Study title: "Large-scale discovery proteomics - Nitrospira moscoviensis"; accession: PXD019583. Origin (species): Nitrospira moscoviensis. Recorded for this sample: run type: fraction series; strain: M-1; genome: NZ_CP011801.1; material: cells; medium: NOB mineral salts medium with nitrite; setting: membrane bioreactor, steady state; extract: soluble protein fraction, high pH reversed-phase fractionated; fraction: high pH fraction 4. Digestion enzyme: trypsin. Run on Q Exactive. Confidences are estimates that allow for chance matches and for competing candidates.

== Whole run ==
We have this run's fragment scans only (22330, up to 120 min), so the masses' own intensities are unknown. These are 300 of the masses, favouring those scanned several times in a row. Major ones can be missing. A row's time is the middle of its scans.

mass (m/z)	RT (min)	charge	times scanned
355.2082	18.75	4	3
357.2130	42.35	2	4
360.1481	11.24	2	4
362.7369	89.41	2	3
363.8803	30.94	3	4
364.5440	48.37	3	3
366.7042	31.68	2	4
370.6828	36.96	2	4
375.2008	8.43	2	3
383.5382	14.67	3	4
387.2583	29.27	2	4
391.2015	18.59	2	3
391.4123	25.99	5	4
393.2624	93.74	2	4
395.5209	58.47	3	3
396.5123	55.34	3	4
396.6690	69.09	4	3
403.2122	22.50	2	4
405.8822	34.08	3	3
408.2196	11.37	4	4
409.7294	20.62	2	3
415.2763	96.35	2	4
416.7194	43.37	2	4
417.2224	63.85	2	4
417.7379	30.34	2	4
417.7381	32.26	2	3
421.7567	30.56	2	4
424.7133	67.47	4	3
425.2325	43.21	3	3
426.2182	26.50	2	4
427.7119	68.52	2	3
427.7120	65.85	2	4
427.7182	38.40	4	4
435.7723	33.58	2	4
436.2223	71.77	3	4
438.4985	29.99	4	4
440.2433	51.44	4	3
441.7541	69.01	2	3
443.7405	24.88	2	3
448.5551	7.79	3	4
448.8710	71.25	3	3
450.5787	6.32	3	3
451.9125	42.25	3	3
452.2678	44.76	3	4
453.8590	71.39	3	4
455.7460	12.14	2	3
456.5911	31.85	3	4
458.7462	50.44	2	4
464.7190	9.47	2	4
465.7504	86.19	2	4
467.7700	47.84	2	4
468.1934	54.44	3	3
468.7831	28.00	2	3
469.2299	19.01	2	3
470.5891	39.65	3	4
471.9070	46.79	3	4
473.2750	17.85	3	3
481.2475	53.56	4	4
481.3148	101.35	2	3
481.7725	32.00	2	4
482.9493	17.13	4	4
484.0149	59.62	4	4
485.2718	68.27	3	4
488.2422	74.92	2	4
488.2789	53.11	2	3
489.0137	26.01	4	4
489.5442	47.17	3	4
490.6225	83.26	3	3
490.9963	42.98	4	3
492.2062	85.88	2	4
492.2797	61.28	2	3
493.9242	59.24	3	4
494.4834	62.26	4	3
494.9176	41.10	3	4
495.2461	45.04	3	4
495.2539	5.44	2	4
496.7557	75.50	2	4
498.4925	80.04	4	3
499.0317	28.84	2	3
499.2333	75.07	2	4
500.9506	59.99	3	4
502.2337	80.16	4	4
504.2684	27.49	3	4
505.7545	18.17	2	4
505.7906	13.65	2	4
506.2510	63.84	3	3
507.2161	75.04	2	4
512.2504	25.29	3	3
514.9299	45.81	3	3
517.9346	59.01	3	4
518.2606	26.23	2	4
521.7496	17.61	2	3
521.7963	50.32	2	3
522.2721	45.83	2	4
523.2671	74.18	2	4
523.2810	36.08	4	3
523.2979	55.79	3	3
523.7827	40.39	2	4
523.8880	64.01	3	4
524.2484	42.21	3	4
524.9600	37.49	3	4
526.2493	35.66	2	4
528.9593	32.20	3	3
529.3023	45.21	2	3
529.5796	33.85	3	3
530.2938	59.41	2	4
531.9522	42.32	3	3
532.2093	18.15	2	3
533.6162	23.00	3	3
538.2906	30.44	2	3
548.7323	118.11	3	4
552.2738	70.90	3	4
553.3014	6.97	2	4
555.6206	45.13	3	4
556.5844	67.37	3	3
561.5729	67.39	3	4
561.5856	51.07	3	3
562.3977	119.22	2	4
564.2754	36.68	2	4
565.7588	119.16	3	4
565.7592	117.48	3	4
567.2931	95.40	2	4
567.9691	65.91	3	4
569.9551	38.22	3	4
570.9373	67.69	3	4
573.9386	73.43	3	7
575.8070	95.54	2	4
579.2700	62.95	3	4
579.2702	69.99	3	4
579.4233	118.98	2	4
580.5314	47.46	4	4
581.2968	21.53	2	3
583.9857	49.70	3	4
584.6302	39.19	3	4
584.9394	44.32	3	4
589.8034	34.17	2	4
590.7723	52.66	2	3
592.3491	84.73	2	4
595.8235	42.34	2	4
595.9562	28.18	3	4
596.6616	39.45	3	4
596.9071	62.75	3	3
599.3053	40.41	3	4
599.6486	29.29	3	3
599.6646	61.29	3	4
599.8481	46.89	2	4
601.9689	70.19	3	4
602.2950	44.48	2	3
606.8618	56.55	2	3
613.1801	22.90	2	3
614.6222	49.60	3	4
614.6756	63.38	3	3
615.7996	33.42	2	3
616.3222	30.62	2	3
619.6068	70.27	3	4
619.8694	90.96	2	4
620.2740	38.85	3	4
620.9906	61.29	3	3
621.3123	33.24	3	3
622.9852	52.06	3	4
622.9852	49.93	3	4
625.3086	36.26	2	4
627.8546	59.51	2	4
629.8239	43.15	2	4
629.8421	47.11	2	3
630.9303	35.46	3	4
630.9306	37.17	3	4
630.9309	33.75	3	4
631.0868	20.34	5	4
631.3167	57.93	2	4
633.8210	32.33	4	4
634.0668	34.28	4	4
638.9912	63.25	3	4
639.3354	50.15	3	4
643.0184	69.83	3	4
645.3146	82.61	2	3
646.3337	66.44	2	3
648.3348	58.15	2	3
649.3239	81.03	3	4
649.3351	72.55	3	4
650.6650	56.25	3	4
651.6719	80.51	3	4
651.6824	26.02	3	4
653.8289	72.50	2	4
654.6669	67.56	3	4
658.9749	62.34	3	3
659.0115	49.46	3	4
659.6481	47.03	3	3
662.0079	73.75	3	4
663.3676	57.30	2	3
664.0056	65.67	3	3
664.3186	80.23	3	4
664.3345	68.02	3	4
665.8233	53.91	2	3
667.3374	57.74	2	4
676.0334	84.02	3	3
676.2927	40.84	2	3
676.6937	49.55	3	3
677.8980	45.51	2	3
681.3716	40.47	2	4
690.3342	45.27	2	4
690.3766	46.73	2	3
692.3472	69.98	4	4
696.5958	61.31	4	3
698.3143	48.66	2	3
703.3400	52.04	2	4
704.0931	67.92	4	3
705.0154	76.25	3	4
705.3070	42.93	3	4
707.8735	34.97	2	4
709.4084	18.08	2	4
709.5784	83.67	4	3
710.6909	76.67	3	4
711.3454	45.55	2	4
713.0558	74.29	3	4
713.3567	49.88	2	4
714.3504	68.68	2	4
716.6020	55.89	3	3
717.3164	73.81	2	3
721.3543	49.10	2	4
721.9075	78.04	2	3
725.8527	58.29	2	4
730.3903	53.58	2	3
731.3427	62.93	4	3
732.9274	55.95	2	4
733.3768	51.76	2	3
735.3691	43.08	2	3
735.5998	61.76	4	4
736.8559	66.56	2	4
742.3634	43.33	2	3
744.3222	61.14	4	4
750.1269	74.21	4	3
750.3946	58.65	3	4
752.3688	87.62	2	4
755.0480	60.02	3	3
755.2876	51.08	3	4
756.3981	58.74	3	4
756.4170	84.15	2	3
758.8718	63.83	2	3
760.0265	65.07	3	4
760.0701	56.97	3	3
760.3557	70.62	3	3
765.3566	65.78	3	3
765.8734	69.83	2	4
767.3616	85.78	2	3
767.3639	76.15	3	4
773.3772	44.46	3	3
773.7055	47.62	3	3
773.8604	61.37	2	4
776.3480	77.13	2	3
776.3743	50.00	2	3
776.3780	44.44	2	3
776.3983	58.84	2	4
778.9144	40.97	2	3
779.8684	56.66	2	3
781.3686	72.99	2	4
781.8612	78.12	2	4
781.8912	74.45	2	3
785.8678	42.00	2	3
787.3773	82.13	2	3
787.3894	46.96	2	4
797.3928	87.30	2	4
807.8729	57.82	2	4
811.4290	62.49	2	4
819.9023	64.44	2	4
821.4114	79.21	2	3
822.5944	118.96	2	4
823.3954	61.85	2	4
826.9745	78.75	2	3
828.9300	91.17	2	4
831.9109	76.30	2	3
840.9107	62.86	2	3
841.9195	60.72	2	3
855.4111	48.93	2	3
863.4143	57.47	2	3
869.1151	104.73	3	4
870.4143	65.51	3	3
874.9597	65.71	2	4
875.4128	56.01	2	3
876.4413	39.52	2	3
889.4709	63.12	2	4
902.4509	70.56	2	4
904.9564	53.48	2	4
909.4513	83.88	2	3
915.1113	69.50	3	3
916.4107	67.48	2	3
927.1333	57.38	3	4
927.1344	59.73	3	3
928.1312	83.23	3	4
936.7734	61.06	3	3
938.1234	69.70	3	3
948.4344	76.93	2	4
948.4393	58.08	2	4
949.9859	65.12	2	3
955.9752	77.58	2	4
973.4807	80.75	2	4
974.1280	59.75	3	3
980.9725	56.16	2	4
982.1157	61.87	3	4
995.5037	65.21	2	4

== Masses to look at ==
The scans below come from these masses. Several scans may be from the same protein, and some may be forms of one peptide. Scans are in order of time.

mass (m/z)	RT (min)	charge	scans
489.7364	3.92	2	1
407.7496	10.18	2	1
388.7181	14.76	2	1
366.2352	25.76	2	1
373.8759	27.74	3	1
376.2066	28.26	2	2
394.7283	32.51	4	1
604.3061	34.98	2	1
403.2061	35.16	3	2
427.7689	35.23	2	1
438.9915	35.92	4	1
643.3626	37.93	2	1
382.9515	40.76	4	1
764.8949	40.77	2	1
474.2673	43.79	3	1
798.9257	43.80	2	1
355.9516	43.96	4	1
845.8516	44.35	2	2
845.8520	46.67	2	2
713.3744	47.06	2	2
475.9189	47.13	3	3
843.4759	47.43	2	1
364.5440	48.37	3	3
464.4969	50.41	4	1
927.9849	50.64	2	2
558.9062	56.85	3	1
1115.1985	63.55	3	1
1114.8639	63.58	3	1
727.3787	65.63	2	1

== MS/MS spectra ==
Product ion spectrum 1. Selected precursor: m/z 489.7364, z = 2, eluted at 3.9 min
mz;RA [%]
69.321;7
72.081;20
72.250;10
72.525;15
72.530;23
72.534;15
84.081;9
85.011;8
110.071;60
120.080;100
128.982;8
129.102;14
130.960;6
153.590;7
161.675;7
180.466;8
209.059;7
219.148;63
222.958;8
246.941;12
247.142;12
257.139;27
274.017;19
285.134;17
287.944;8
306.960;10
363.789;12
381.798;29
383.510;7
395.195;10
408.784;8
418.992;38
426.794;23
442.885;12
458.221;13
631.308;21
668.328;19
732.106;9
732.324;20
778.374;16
Peak annotations: 395.20 (y3), 732.32 (y6), 247.14 (b2), 129.10 (y1-H2O), 219.15 (a2), 72.08 (V immonium), 84.08 (K-NH3 immonium), 110.07 (H immonium), 120.08 (F immonium)
Proposed peptide: FVAEHTM(ox)K 80%

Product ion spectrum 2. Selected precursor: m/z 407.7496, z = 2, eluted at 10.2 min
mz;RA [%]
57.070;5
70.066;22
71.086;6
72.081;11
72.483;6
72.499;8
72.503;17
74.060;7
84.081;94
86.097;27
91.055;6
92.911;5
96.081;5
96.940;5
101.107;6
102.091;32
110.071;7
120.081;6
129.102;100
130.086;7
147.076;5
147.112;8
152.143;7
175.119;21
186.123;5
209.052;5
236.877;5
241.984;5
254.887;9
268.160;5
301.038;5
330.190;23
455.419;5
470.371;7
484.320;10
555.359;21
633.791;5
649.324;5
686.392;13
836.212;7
Peak annotations: 175.12 (y1), 484.32 (y4), 555.36 (y5), 686.39 (y6), 101.11 (a1), 70.07 (P immonium), 72.08 (V immonium), 84.08 (K-NH3 immonium), 86.10 (L/I immonium)
Proposed peptide: KMAPVIR 99%

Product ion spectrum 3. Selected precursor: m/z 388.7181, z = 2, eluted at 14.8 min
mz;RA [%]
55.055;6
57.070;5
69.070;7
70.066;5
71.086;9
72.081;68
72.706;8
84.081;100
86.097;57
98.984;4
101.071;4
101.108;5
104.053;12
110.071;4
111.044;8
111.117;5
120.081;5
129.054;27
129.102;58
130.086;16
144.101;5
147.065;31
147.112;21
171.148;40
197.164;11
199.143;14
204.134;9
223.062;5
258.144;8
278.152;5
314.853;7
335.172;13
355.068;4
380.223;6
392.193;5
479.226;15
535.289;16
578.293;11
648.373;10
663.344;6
Peak annotations: 147.11 (y1), 204.13 (y2), 335.17 (y3), 392.19 (y4), 479.23 (y5), 578.29 (y6), 199.14 (b2), 129.10 (y1-H2O), 130.09 (y1-NH3), 171.15 (a2), 72.08 (V immonium), 84.08 (K-NH3 immonium), 101.11 (K immonium), 104.05 (M immonium)
Proposed peptide: VVVSGMGK 99%

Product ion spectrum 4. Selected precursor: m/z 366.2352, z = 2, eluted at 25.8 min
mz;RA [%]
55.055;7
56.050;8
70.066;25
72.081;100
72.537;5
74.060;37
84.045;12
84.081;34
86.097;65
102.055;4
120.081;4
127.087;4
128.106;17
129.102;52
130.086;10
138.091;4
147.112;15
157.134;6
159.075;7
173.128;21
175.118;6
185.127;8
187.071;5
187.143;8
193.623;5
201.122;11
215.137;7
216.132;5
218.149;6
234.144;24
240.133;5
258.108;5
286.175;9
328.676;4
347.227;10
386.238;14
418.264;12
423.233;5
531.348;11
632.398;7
Peak annotations: 147.11 (y1), 234.14 (y2), 347.23 (y3), 418.26 (y4), 531.35 (y5), 632.40 (y6), 201.12 (b2), 129.10 (y1-H2O), 130.09 (y1-NH3), 216.13 (y2-H2O), 173.13 (a2), 157.13 (internal LA-CO), 185.13 (internal LA), 187.14 (internal TL-CO), 215.14 (internal TL), 286.18 (internal TLA), 72.08 (V immonium), 74.06 (T immonium), 84.08 (K-NH3 immonium), 86.10 (L/I immonium)
Proposed peptide: VTLALSK 99%

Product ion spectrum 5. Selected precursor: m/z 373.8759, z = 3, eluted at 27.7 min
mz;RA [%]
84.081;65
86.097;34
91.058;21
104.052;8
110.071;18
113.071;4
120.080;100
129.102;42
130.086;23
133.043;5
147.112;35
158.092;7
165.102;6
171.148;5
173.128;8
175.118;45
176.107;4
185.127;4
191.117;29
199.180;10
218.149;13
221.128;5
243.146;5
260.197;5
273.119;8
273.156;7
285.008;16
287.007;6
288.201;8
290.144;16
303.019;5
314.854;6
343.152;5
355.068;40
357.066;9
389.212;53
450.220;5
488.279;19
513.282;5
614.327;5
Peak annotations: 175.12 (y1), 290.14 (y2), 389.21 (y3), 488.28 (y4), 158.09 (y1-NH3), 273.12 (y2-NH3), 513.28 (b5-H2O), 614.33 (b6-H2O), 84.08 (K-NH3 immonium), 86.10 (L/I immonium), 104.05 (M immonium)
Proposed peptide: KLGMTTVVDR 90%

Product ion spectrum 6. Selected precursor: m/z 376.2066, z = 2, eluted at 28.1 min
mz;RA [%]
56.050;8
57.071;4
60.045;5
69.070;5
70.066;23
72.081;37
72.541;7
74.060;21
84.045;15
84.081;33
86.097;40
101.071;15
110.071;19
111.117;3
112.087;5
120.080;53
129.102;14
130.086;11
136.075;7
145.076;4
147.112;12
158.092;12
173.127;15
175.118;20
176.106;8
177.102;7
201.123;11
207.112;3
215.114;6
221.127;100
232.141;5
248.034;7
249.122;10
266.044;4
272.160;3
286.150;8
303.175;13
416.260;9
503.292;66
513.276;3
Peak annotations: 175.12 (y1), 232.14 (y2), 303.18 (y3), 416.26 (y4), 503.29 (y5), 249.12 (b2), 158.09 (y1-NH3), 215.11 (y2-NH3), 286.15 (y3-NH3), 74.06 (a1), 221.13 (a2), 173.13 (internal SL-CO), 201.12 (internal SL), 272.16 (internal SLA), 60.05 (S immonium), 86.10 (L/I immonium), 112.09 (R-NH3 immonium), 120.08 (F immonium)
Proposed peptide: TFSLAGR 99%

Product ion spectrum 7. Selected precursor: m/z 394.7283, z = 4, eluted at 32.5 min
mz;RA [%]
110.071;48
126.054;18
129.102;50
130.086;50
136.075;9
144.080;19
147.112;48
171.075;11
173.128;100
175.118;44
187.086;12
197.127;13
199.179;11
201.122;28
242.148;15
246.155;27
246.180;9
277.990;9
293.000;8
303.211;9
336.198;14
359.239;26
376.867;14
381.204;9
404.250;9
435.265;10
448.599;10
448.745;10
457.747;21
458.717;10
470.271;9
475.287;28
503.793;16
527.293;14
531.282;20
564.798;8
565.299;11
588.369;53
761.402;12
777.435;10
Peak annotations: 147.11 (y1), 246.18 (y2), 435.27 (y8^2), 503.79 (y9^2), 336.20 (y9^3), 129.10 (y1-H2O), 130.09 (y1-NH3), 761.40 (b7-NH3), 381.20 (b7-NH3^2), 564.80 (b10-H2O^2), 565.30 (b10-NH3^2), 110.07 (H immonium)
Proposed peptide: QSQLLHARPDIAVK 90%

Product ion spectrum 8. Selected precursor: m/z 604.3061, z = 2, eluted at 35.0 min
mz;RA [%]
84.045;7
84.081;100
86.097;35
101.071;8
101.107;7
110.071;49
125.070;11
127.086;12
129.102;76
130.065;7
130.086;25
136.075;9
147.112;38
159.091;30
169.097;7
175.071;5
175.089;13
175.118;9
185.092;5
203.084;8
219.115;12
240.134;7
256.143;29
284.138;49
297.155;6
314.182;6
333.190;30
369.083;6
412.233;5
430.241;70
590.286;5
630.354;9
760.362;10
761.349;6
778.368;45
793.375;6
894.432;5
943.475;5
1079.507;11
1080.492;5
Peak annotations: 147.11 (y1), 333.19 (y2), 430.24 (y3), 793.38 (y6), 894.43 (y7), 1079.51 (y9), 314.18 (b3), 778.37 (b7), 129.10 (y1-H2O), 130.09 (y1-NH3), 412.23 (y3-H2O), 169.10 (b2-NH3), 297.16 (b3-NH3), 760.36 (b7-H2O), 761.35 (b7-NH3), 101.11 (a1), 84.05 (Q-NH3 immonium), 84.08 (K-NH3 immonium), 101.07 (Q immonium), 159.09 (W immonium)
Proposed peptide: KGQTFTDPWK 99%

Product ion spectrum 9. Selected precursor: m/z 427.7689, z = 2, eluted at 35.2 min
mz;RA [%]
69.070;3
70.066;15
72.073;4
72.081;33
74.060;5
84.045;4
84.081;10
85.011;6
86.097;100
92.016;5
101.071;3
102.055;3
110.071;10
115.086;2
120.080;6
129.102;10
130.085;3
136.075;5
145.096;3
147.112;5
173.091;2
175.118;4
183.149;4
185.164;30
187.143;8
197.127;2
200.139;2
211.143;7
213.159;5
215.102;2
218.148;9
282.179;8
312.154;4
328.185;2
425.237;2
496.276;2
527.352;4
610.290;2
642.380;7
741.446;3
Peak annotations: 147.11 (y1), 218.15 (y2), 527.35 (y5), 642.38 (y6), 741.45 (y7), 213.16 (b2), 328.19 (b3), 129.10 (y1-H2O), 130.09 (y1-NH3), 200.14 (y2-H2O), 185.16 (a2), 183.15 (internal PL-CO), 197.13 (internal VP), 211.14 (internal PL), 215.10 (internal VD), 282.18 (internal PLA), 312.15 (internal DVP), 425.24 (internal DVPL), 70.07 (P immonium), 72.08 (V immonium), 84.08 (K-NH3 immonium), 86.10 (L/I immonium)
Proposed peptide: IVDVPLAK 99%

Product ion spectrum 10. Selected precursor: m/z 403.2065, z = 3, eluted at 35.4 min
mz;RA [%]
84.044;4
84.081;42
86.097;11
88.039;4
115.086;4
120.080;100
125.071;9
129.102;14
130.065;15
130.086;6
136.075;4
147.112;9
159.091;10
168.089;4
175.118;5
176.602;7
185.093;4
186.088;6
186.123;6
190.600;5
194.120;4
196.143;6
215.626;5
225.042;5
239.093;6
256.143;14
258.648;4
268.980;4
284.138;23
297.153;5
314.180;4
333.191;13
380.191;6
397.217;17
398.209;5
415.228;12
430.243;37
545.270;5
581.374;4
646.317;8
The same neutral mass as scan 8, in a different charge state and at about the same time. The peaks in common include that scan's b3, y1, y2 and y3.
Peak annotations: 147.11 (y1), 333.19 (y2), 430.24 (y3), 215.63 (y3^2), 545.27 (y4), 646.32 (y5), 186.12 (b2), 314.18 (b3), 415.23 (b4), 129.10 (y1-H2O), 130.09 (y1-NH3), 297.15 (b3-NH3), 397.22 (b4-H2O), 186.09 (internal GQ), 256.14 (internal PW-CO), 284.14 (internal PW), 84.04 (Q-NH3 immonium), 84.08 (K-NH3 immonium), 88.04 (D immonium), 120.08 (F immonium), 159.09 (W immonium)
Proposed peptide: KGQTFTDPWK 99%

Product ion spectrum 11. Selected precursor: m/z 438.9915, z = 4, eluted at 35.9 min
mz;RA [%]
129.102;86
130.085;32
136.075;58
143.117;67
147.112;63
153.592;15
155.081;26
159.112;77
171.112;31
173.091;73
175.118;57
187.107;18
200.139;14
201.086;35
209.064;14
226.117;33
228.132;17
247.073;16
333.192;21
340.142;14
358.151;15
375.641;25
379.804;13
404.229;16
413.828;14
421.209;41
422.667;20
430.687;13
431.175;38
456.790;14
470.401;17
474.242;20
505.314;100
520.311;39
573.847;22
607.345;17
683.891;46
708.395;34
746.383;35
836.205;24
Peak annotations: 175.12 (y1), 130.09 (y3^3), 456.79 (y8^2), 505.31 (y9^2), 573.85 (y10^2), 683.89 (y12^2), 201.09 (b2), 173.09 (a2), 358.15 (internal GYH), 136.08 (Y immonium)
Proposed peptide: AESVGYHPQVILAGRR 90%

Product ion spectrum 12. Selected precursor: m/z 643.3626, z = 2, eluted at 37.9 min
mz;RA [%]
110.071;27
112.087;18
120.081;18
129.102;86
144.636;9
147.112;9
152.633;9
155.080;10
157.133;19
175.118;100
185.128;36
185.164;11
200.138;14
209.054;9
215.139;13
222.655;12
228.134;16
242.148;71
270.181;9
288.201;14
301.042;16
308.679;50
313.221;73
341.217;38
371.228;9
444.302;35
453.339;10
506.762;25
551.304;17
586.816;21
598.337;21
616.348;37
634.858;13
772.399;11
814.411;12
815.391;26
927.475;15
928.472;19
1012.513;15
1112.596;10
Peak annotations: 175.12 (y1), 444.30 (y3), 616.35 (y5), 551.30 (y10^2), 586.82 (y11^2), 185.13 (b2), 242.15 (b3), 341.22 (b4), 598.34 (y5-H2O), 814.41 (y7-H2O), 815.39 (y7-NH3), 928.47 (y8-NH3), 157.13 (a2), 313.22 (a4), 215.14 (internal IT), 228.13 (internal AGV), 270.18 (internal GVI), 371.23 (internal GVIT), 112.09 (R-NH3 immonium)
Proposed peptide: LAGVITDGDLRR 99%

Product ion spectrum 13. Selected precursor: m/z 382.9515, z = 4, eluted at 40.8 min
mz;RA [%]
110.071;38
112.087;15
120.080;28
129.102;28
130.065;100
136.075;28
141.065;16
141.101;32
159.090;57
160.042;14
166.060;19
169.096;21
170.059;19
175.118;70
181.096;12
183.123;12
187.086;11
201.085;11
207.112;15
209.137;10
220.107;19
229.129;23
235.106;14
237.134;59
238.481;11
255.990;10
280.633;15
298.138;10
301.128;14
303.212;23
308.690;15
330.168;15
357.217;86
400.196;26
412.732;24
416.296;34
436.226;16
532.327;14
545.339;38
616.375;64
Peak annotations: 175.12 (y1), 303.21 (y2), 416.30 (y3), 545.34 (y4), 616.38 (y5), 308.69 (y5^2), 357.22 (y6^2), 238.48 (y6^3), 237.13 (b2), 400.20 (b3), 412.73 (y7-H2O^2), 209.14 (a2), 141.10 (internal PA-CO), 169.10 (internal PA), 201.09 (internal AE), 298.14 (internal EPA), 301.13 (internal HY), 110.07 (H immonium), 112.09 (R-NH3 immonium), 136.08 (Y immonium), 159.09 (W immonium)
Proposed peptide: VHYTWEPAELKR 99%

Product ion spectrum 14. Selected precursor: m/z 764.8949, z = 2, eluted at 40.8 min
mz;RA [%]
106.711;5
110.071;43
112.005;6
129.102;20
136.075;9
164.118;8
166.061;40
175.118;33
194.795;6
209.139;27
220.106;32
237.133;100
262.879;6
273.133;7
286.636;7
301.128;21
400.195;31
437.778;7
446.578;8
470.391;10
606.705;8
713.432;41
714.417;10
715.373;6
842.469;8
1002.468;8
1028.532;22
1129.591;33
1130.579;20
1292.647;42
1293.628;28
Same neutral mass as scan 13, in a different charge state and at about the same time. Recurring here: scan 13's b2, b3 and y1.
Peak annotations: 175.12 (y1), 713.43 (y6), 842.47 (y7), 1129.59 (y9), 1292.65 (y10), 237.13 (b2), 400.20 (b3), 209.14 (a2), 273.13 (internal HY-CO), 301.13 (internal HY), 110.07 (H immonium), 136.08 (Y immonium)
Proposed peptide: VHYTWEPAELKR 99%

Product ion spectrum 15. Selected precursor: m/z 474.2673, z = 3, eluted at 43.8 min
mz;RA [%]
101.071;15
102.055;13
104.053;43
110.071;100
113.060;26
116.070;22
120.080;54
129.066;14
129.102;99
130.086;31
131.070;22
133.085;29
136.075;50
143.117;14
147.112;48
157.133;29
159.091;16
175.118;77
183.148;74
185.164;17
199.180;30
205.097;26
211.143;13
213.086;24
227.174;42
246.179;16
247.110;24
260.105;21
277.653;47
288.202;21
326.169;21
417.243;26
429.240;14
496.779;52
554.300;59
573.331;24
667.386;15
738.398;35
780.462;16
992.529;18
Peak annotations: 175.12 (y1), 288.20 (y2), 417.24 (y3), 554.30 (y4), 277.65 (y4^2), 667.39 (y5), 780.46 (y6), 992.53 (y8), 496.78 (y8^2), 429.24 (b4), 326.17 (internal PDI), 102.06 (E immonium), 110.07 (H immonium)
Proposed peptide: NSKVPDIIHELR 99%

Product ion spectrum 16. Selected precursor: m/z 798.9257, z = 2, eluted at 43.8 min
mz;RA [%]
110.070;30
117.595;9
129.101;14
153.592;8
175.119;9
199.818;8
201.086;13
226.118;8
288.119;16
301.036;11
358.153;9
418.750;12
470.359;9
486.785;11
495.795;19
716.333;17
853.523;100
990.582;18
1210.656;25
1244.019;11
Against scan 11, this peptide measures about 156.10 Da lighter. Shared peaks include that scan's b2 and y1. Shifted by that mass, divided by the ion's charge: scan 11's y10^2 to 495.80 (y9^2 here).
Peak annotations: 175.12 (y1), 853.52 (y8), 990.58 (y9), 495.80 (y9^2), 1210.66 (y11), 201.09 (b2), 288.12 (b3), 418.75 (y8-NH3^2), 226.12 (internal PQ), 110.07 (H immonium)
Proposed peptide: AESVGYHPQVILAGR 90%

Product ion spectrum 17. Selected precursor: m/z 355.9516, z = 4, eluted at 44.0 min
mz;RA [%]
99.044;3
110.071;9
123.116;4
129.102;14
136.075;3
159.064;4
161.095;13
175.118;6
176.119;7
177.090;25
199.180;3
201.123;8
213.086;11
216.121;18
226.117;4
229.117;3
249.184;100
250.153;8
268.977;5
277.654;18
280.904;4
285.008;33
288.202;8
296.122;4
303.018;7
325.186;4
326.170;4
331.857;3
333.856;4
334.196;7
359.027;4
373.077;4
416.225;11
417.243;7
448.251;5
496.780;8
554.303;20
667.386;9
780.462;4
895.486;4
The same neutral mass as scan 15, at another charge and at about the same time. Recurring here: scan 15's y1, y2, y3, y4, y4^2, y5, y6 and y8^2.
Peak annotations: 175.12 (y1), 288.20 (y2), 417.24 (y3), 554.30 (y4), 277.65 (y4^2), 667.39 (y5), 334.20 (y5^2), 780.46 (y6), 895.49 (y7), 448.25 (y7^2), 496.78 (y8^2), 416.23 (b11^3), 326.17 (internal PDI), 110.07 (H immonium)
Proposed peptide: NSKVPDIIHELR 99%

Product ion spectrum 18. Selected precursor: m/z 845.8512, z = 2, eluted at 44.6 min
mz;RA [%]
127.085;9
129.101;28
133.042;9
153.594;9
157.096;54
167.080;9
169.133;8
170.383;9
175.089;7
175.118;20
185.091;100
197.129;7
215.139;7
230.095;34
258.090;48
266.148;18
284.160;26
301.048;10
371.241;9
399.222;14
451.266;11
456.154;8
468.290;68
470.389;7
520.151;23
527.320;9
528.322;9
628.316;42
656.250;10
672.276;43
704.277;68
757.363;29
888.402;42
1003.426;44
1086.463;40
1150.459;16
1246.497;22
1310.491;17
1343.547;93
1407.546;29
Peak annotations: 175.12 (y1), 371.24 (y3), 468.29 (y4), 628.32 (y5), 757.36 (y6), 888.40 (y7), 1003.43 (y8), 1150.46 (y9), 1310.49 (y10), 1407.55 (y11), 704.28 (y11^2), 185.09 (b2), 284.16 (b3), 451.27 (y4-NH3), 1086.46 (y9-CH4SO), 1246.50 (y10-CH4SO), 1343.55 (y11-CH4SO), 672.28 (y11-CH4SO^2), 167.08 (b2-H2O), 266.15 (b3-H2O), 157.10 (a2), 169.13 (internal PV-CO), 197.13 (internal PV), 230.10 (internal PC(cam)-CO), 258.09 (internal PC(cam)), 520.15 (internal PC(cam)M(ox)D), 133.04 (C(cam) immonium)
Proposed peptide: SPVPC(cam)M(ox)DMEC(cam)PPVR 99%

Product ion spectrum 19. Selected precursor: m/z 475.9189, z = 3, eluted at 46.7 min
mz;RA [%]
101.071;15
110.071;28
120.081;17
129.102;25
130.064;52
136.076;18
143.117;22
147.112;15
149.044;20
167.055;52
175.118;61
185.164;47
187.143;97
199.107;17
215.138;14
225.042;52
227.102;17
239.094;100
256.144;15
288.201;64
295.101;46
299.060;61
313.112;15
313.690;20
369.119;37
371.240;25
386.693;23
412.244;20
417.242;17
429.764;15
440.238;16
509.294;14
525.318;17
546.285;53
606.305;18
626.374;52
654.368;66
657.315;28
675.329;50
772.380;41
Peak annotations: 175.12 (y1), 288.20 (y2), 417.24 (y3), 546.29 (y4), 675.33 (y5), 772.38 (y6), 386.69 (y6^2), 606.31 (y9^2), 215.14 (b2), 371.24 (b3), 654.37 (b5), 657.32 (y5-H2O), 187.14 (a2), 626.37 (a5), 199.11 (internal PE-CO), 227.10 (internal PE), 440.24 (internal RPW)
Proposed peptide: TLRPWPEEEIR 99%

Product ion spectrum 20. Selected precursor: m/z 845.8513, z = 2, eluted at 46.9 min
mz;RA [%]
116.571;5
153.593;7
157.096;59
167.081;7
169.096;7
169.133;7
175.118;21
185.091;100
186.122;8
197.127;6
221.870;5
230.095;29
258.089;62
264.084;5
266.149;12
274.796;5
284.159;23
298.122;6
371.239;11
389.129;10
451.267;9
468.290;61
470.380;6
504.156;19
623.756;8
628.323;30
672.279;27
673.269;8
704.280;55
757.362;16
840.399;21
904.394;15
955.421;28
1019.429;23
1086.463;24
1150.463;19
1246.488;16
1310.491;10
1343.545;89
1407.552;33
Same precursor as scan 18, but 2 min later. A modification may sit on another residue here, which would move the fragments between the two sites. Shared peaks include that scan's y3, y4, y5, y6, y9, y10, y11 and y11^2.
Peak annotations: 175.12 (y1), 371.24 (y3), 468.29 (y4), 628.32 (y5), 757.36 (y6), 904.39 (y7), 1019.43 (y8), 1150.46 (y9), 1310.49 (y10), 1407.55 (y11), 704.28 (y11^2), 185.09 (b2), 284.16 (b3), 672.28 (b6), 451.27 (y4-NH3), 840.40 (y7-CH4SO), 955.42 (y8-CH4SO), 1086.46 (y9-CH4SO), 1246.49 (y10-CH4SO), 1343.55 (y11-CH4SO), 167.08 (b2-H2O), 266.15 (b3-H2O), 157.10 (a2), 169.13 (internal PV-CO), 197.13 (internal PV), 230.10 (internal PC(cam)-CO), 258.09 (internal PC(cam)), 389.13 (internal PC(cam)M), 504.16 (internal PC(cam)MD)
Proposed peptide: SPVPC(cam)MDM(ox)EC(cam)PPVR 99%

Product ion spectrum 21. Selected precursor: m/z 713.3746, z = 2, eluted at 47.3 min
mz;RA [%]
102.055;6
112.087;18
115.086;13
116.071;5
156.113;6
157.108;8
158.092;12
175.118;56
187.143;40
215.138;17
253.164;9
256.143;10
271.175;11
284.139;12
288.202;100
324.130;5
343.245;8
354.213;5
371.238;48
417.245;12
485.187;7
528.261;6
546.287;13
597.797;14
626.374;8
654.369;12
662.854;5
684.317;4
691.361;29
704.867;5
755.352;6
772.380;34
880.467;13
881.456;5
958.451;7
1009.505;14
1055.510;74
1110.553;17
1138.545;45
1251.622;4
Same neutral mass as scan 19, at another charge. Shared peaks include that scan's b2, b3, b5, y1, y2, y3, y4 and y6.
Peak annotations: 175.12 (y1), 288.20 (y2), 417.25 (y3), 546.29 (y4), 772.38 (y6), 958.45 (y7), 1055.51 (y8), 528.26 (y8^2), 662.85 (y10^2), 215.14 (b2), 371.24 (b3), 654.37 (b5), 880.47 (b7), 1009.51 (b8), 1138.55 (b9), 1251.62 (b10), 157.11 (y1-H2O), 158.09 (y1-NH3), 271.18 (y2-NH3), 755.35 (y6-NH3), 597.80 (y9-NH3^2), 354.21 (b3-NH3), 187.14 (a2), 343.25 (a3), 626.37 (a5), 1110.55 (a9), 704.87 (precursor-NH3^2), 256.14 (internal PW-CO), 284.14 (internal PW), 485.19 (internal PEEE), 102.06 (E immonium), 112.09 (R-NH3 immonium)
Proposed peptide: TLRPWPEEEIR 99%

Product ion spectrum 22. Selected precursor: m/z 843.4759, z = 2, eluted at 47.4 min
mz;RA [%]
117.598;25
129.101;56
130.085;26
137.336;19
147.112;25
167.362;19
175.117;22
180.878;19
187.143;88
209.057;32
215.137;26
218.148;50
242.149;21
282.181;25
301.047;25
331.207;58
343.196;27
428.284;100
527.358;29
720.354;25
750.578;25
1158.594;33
Peak annotations: 147.11 (y1), 218.15 (y2), 428.28 (y4), 527.36 (y5), 215.14 (b2), 343.20 (b3), 1158.59 (b11), 129.10 (y1-H2O), 130.09 (y1-NH3), 187.14 (a2), 242.15 (internal IQ), 282.18 (internal PLA)
Proposed peptide: TIQTSGDKIVDVPLAK picked at isotope +1 90%

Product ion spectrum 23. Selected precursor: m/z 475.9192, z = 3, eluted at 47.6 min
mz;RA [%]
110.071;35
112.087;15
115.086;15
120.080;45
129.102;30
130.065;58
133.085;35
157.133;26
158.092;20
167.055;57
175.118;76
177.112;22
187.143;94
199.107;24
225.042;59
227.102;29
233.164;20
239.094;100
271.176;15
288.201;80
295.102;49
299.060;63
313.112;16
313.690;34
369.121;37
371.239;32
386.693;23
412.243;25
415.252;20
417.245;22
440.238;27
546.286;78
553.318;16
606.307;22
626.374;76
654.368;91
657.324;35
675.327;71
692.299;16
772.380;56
Same precursor as scan 19. Shared peaks include that scan's y1, y2, y3, y4, y5, y6, y6^2 and y9^2.
Peak annotations: 175.12 (y1), 288.20 (y2), 417.25 (y3), 546.29 (y4), 675.33 (y5), 772.38 (y6), 386.69 (y6^2), 606.31 (y9^2), 371.24 (b3), 654.37 (b5), 158.09 (y1-NH3), 271.18 (y2-NH3), 657.32 (y5-H2O), 187.14 (a2), 626.37 (a5), 199.11 (internal PE-CO), 227.10 (internal PE), 440.24 (internal RPW), 553.32 (internal LRPW), 112.09 (R-NH3 immonium)
Proposed peptide: TLRPWPEEEIR 99%

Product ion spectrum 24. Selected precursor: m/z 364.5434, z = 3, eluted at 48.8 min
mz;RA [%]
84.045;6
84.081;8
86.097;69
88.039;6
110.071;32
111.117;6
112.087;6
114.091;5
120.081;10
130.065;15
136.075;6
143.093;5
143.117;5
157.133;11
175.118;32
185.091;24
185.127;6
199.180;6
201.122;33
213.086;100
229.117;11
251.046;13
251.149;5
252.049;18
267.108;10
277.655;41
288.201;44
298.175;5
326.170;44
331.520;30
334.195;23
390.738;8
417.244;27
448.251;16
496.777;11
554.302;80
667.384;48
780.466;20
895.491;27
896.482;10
Against scan 17, this peptide measures about 329.17 Da lighter. Recurring here: that scan's y4, y4^2, y5, y5^2, y6, y7, y7^2 and y8^2.
Peak annotations: 175.12 (y1), 288.20 (y2), 417.24 (y3), 554.30 (y4), 277.66 (y4^2), 667.38 (y5), 334.20 (y5^2), 780.47 (y6), 390.74 (y6^2), 895.49 (y7), 448.25 (y7^2), 496.78 (y8^2), 331.52 (y8^3), 185.09 (internal PD-CO), 201.12 (internal DI-CO), 213.09 (internal PD), 229.12 (internal DI), 251.15 (internal IH), 267.11 (internal HE), 326.17 (internal PDI), 84.05 (E-H2O immonium), 86.10 (L/I immonium), 88.04 (D immonium), 110.07 (H immonium), 112.09 (R-NH3 immonium)
Proposed peptide: VPDIIHELR 99%

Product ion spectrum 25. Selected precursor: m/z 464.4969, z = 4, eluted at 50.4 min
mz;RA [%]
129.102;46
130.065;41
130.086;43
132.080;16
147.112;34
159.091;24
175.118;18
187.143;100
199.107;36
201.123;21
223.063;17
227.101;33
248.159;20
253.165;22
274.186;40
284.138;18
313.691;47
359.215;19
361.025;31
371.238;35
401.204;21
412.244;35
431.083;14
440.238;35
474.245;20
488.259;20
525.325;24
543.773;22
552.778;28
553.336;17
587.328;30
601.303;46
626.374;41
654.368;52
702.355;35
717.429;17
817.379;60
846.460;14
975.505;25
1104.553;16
Against scan 23, this peptide measures about 429.22 Da heavier. Recurring here: scan 23's b3 and b5. Moved by the same mass, divided by the ion's charge: scan 23's y2 to 717.43 (y6 here), y3 to 846.46 (y7 here), y4 to 975.51 (y8 here), y5 to 1104.55 (y9 here), y6^2 to 601.30 (y10^2 here).
Peak annotations: 147.11 (y1), 248.16 (y2), 717.43 (y6), 359.22 (y6^2), 846.46 (y7), 975.51 (y8), 488.26 (y8^2), 1104.55 (y9), 552.78 (y9^2), 601.30 (y10^2), 401.20 (y10^3), 371.24 (b3), 654.37 (b5), 129.10 (y1-H2O), 130.09 (y1-NH3), 543.77 (y9-H2O^2), 187.14 (a2), 626.37 (a5), 199.11 (internal PE-CO), 227.10 (internal PE), 284.14 (internal PW), 440.24 (internal RPW), 159.09 (W immonium)
Proposed peptide: TLRPWPEEEIREATK 99%

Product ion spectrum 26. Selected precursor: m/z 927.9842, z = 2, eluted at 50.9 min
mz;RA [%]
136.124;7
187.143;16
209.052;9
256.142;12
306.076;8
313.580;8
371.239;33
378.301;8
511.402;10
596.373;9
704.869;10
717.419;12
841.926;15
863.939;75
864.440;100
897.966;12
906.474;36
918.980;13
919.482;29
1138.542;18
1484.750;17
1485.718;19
Against scan 21, the neutral mass is about 429.22 Da heavier. Shared peaks include scan 21's b3 and b9. Shifted by that mass: that scan's y2 to 717.42 (y6 here), y8 to 1484.75 (y12 here).
Peak annotations: 717.42 (y6), 1484.75 (y12), 371.24 (b3), 1138.54 (b9), 187.14 (a2), 918.98 (precursor-H2O^2), 919.48 (precursor-NH3^2)
Proposed peptide: TLRPWPEEEIREATK 60%

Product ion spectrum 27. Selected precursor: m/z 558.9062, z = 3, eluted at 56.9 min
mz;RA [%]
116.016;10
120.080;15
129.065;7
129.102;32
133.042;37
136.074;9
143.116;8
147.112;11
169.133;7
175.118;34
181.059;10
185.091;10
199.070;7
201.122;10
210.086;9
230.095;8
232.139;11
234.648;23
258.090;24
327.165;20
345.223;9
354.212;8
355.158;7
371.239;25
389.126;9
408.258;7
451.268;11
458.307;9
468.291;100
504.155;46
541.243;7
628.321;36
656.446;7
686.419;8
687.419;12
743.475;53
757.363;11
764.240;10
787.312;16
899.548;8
Compared with scan 18, the neutral mass is about 15.99 Da lighter. Shared peaks include scan 18's b2, y1, y3, y4, y5 and y6.
Peak annotations: 175.12 (y1), 371.24 (y3), 468.29 (y4), 234.65 (y4^2), 628.32 (y5), 757.36 (y6), 185.09 (b2), 541.24 (b5), 787.31 (b7), 354.21 (y3-NH3), 451.27 (y4-NH3), 504.16 (internal PC(cam)MD), 764.24 (internal PC(cam)MDME), 133.04 (C(cam) immonium)
Proposed peptide: SPVPC(cam)MDMEC(cam)PPVR 99%
Another precursor seems to contribute: ESGVSVVIGLR, charge 2, m/z 558.32; its peaks: 345.22 (y3), 458.31 (y4), 656.45 (y6), 743.48 (y7)

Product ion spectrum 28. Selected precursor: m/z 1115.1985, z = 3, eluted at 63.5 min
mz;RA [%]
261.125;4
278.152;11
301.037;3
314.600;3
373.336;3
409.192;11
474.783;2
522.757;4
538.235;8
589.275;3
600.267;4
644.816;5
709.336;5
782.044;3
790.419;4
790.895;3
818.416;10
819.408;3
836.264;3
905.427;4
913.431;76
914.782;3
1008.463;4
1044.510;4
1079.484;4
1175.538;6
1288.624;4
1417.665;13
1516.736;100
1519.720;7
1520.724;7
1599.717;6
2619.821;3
Peak annotations: nothing assigned
Proposed peptide: unidentified

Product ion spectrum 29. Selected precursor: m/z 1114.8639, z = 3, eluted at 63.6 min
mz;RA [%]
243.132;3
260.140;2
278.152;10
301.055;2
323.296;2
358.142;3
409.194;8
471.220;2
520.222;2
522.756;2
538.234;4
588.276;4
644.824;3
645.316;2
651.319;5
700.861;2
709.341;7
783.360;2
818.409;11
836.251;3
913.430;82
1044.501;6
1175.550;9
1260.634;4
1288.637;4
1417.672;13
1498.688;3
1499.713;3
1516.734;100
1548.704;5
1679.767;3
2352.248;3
Peak annotations: nothing assigned
Proposed peptide: no reliable match

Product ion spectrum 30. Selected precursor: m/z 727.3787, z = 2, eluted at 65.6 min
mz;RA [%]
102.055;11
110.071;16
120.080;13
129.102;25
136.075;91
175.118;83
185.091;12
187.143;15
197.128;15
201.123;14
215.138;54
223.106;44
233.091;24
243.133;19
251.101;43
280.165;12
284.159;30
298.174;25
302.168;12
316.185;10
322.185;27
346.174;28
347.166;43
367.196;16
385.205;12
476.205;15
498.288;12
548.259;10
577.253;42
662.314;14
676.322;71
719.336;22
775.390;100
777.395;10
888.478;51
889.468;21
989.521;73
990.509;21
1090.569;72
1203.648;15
Peak annotations: 175.12 (y1), 347.17 (y3), 476.21 (y4), 577.25 (y5), 676.32 (y6), 775.39 (y7), 888.48 (y8), 989.52 (y9), 1090.57 (y10), 1203.65 (y11), 251.10 (b2), 233.09 (b2-H2O), 346.17 (b3-H2O), 223.11 (a2), 187.14 (internal IT-CO), 197.13 (internal IT-H2O), 201.12 (internal SI), 215.14 (internal IT), 284.16 (internal SIT-H2O), 298.17 (internal ITT-H2O), 302.17 (internal SIT), 316.19 (internal ITT), 102.06 (E immonium), 136.08 (Y immonium)
Proposed peptide: YSITTLVVTEGDR 99%

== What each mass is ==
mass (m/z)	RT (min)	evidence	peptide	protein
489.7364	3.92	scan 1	FVAEHTM(ox)K (uncertain)	UDP-glucose/GDP-mannose dehydrogenase family protein (A0A0K2GGL3), if the peptide is right
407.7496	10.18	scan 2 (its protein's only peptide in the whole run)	KMAPVIR	nuoB (rests on one peptide)
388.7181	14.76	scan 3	VVVSGMGK	kdsD
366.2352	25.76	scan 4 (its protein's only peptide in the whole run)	VTLALSK	CopG family transcriptional regulator (A0A0K2GH82) (rests on one peptide)
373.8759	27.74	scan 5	KLGMTTVVDR	kdsD
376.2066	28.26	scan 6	TFSLAGR	porA
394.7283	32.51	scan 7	QSQLLHARPDIAVK	hemC
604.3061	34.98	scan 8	KGQTFTDPWK	porA
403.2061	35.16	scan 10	KGQTFTDPWK	porA
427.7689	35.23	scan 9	IVDVPLAK	hemC
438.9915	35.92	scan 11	AESVGYHPQVILAGRR	UDP-glucose/GDP-mannose dehydrogenase family protein (A0A0K2GGL3)
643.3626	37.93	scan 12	LAGVITDGDLRR	kdsD
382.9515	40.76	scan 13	VHYTWEPAELKR	UDP-glucose/GDP-mannose dehydrogenase family protein (A0A0K2GGL3)
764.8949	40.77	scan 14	VHYTWEPAELKR	UDP-glucose/GDP-mannose dehydrogenase family protein (A0A0K2GGL3)
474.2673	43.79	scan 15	NSKVPDIIHELR	UDP-glucose/GDP-mannose dehydrogenase family protein (A0A0K2GGL3)
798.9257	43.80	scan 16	AESVGYHPQVILAGR	UDP-glucose/GDP-mannose dehydrogenase family protein (A0A0K2GGL3)
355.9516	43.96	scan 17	NSKVPDIIHELR	UDP-glucose/GDP-mannose dehydrogenase family protein (A0A0K2GGL3)
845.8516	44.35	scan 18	SPVPC(cam)M(ox)DMEC(cam)PPVR	porA
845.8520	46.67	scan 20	SPVPC(cam)MDM(ox)EC(cam)PPVR	porA
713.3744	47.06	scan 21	TLRPWPEEEIR	porA
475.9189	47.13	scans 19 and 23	TLRPWPEEEIR	porA
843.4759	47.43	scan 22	TIQTSGDKIVDVPLAK picked at isotope +1	hemC
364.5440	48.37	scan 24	VPDIIHELR	UDP-glucose/GDP-mannose dehydrogenase family protein (A0A0K2GGL3)
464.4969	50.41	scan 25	TLRPWPEEEIREATK	porA
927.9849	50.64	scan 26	TLRPWPEEEIREATK (uncertain)	porA, if the peptide is right
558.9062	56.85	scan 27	SPVPC(cam)MDMEC(cam)PPVR	porA
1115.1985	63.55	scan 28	not assigned	-
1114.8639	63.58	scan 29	not assigned	-
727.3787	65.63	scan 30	YSITTLVVTEGDR	kdsD

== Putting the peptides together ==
- Scans 3, 5, 12 and 30: 4 peptides of D-arabinose 5-phosphate isomerase (kdsD, A0A0K2GFH1). These scans cover residues 65-72, 249-258, 262-273 and 313-325 of its 342 residues.
- Scans 6, 8, 10, 18, 19, 20, 21, 23, 25 and 27: 5 peptides of Pyruvate:ferredoxin oxidoreductase alpha subunit (porA, A0A0K2G8Q9). These scans cover residues 14-23, 223-236, 322-336 and 395-401 of its 403 residues. Scan 26 may belong here too.
- Scans 7, 9 and 22: 3 peptides of Porphobilinogen deaminase (hemC, A0A0K2GB73). These scans cover residues 45-60 and 138-151 of its 315 residues.
- Scans 11, 13, 14, 15, 16, 17 and 24: 5 peptides of UDP-glucose/GDP-mannose dehydrogenase family protein (NITMOv2_3370, A0A0K2GGL3). These scans cover residues 64-75, 272-287 and 332-343 of its 431 residues. Scan 1 may belong here too.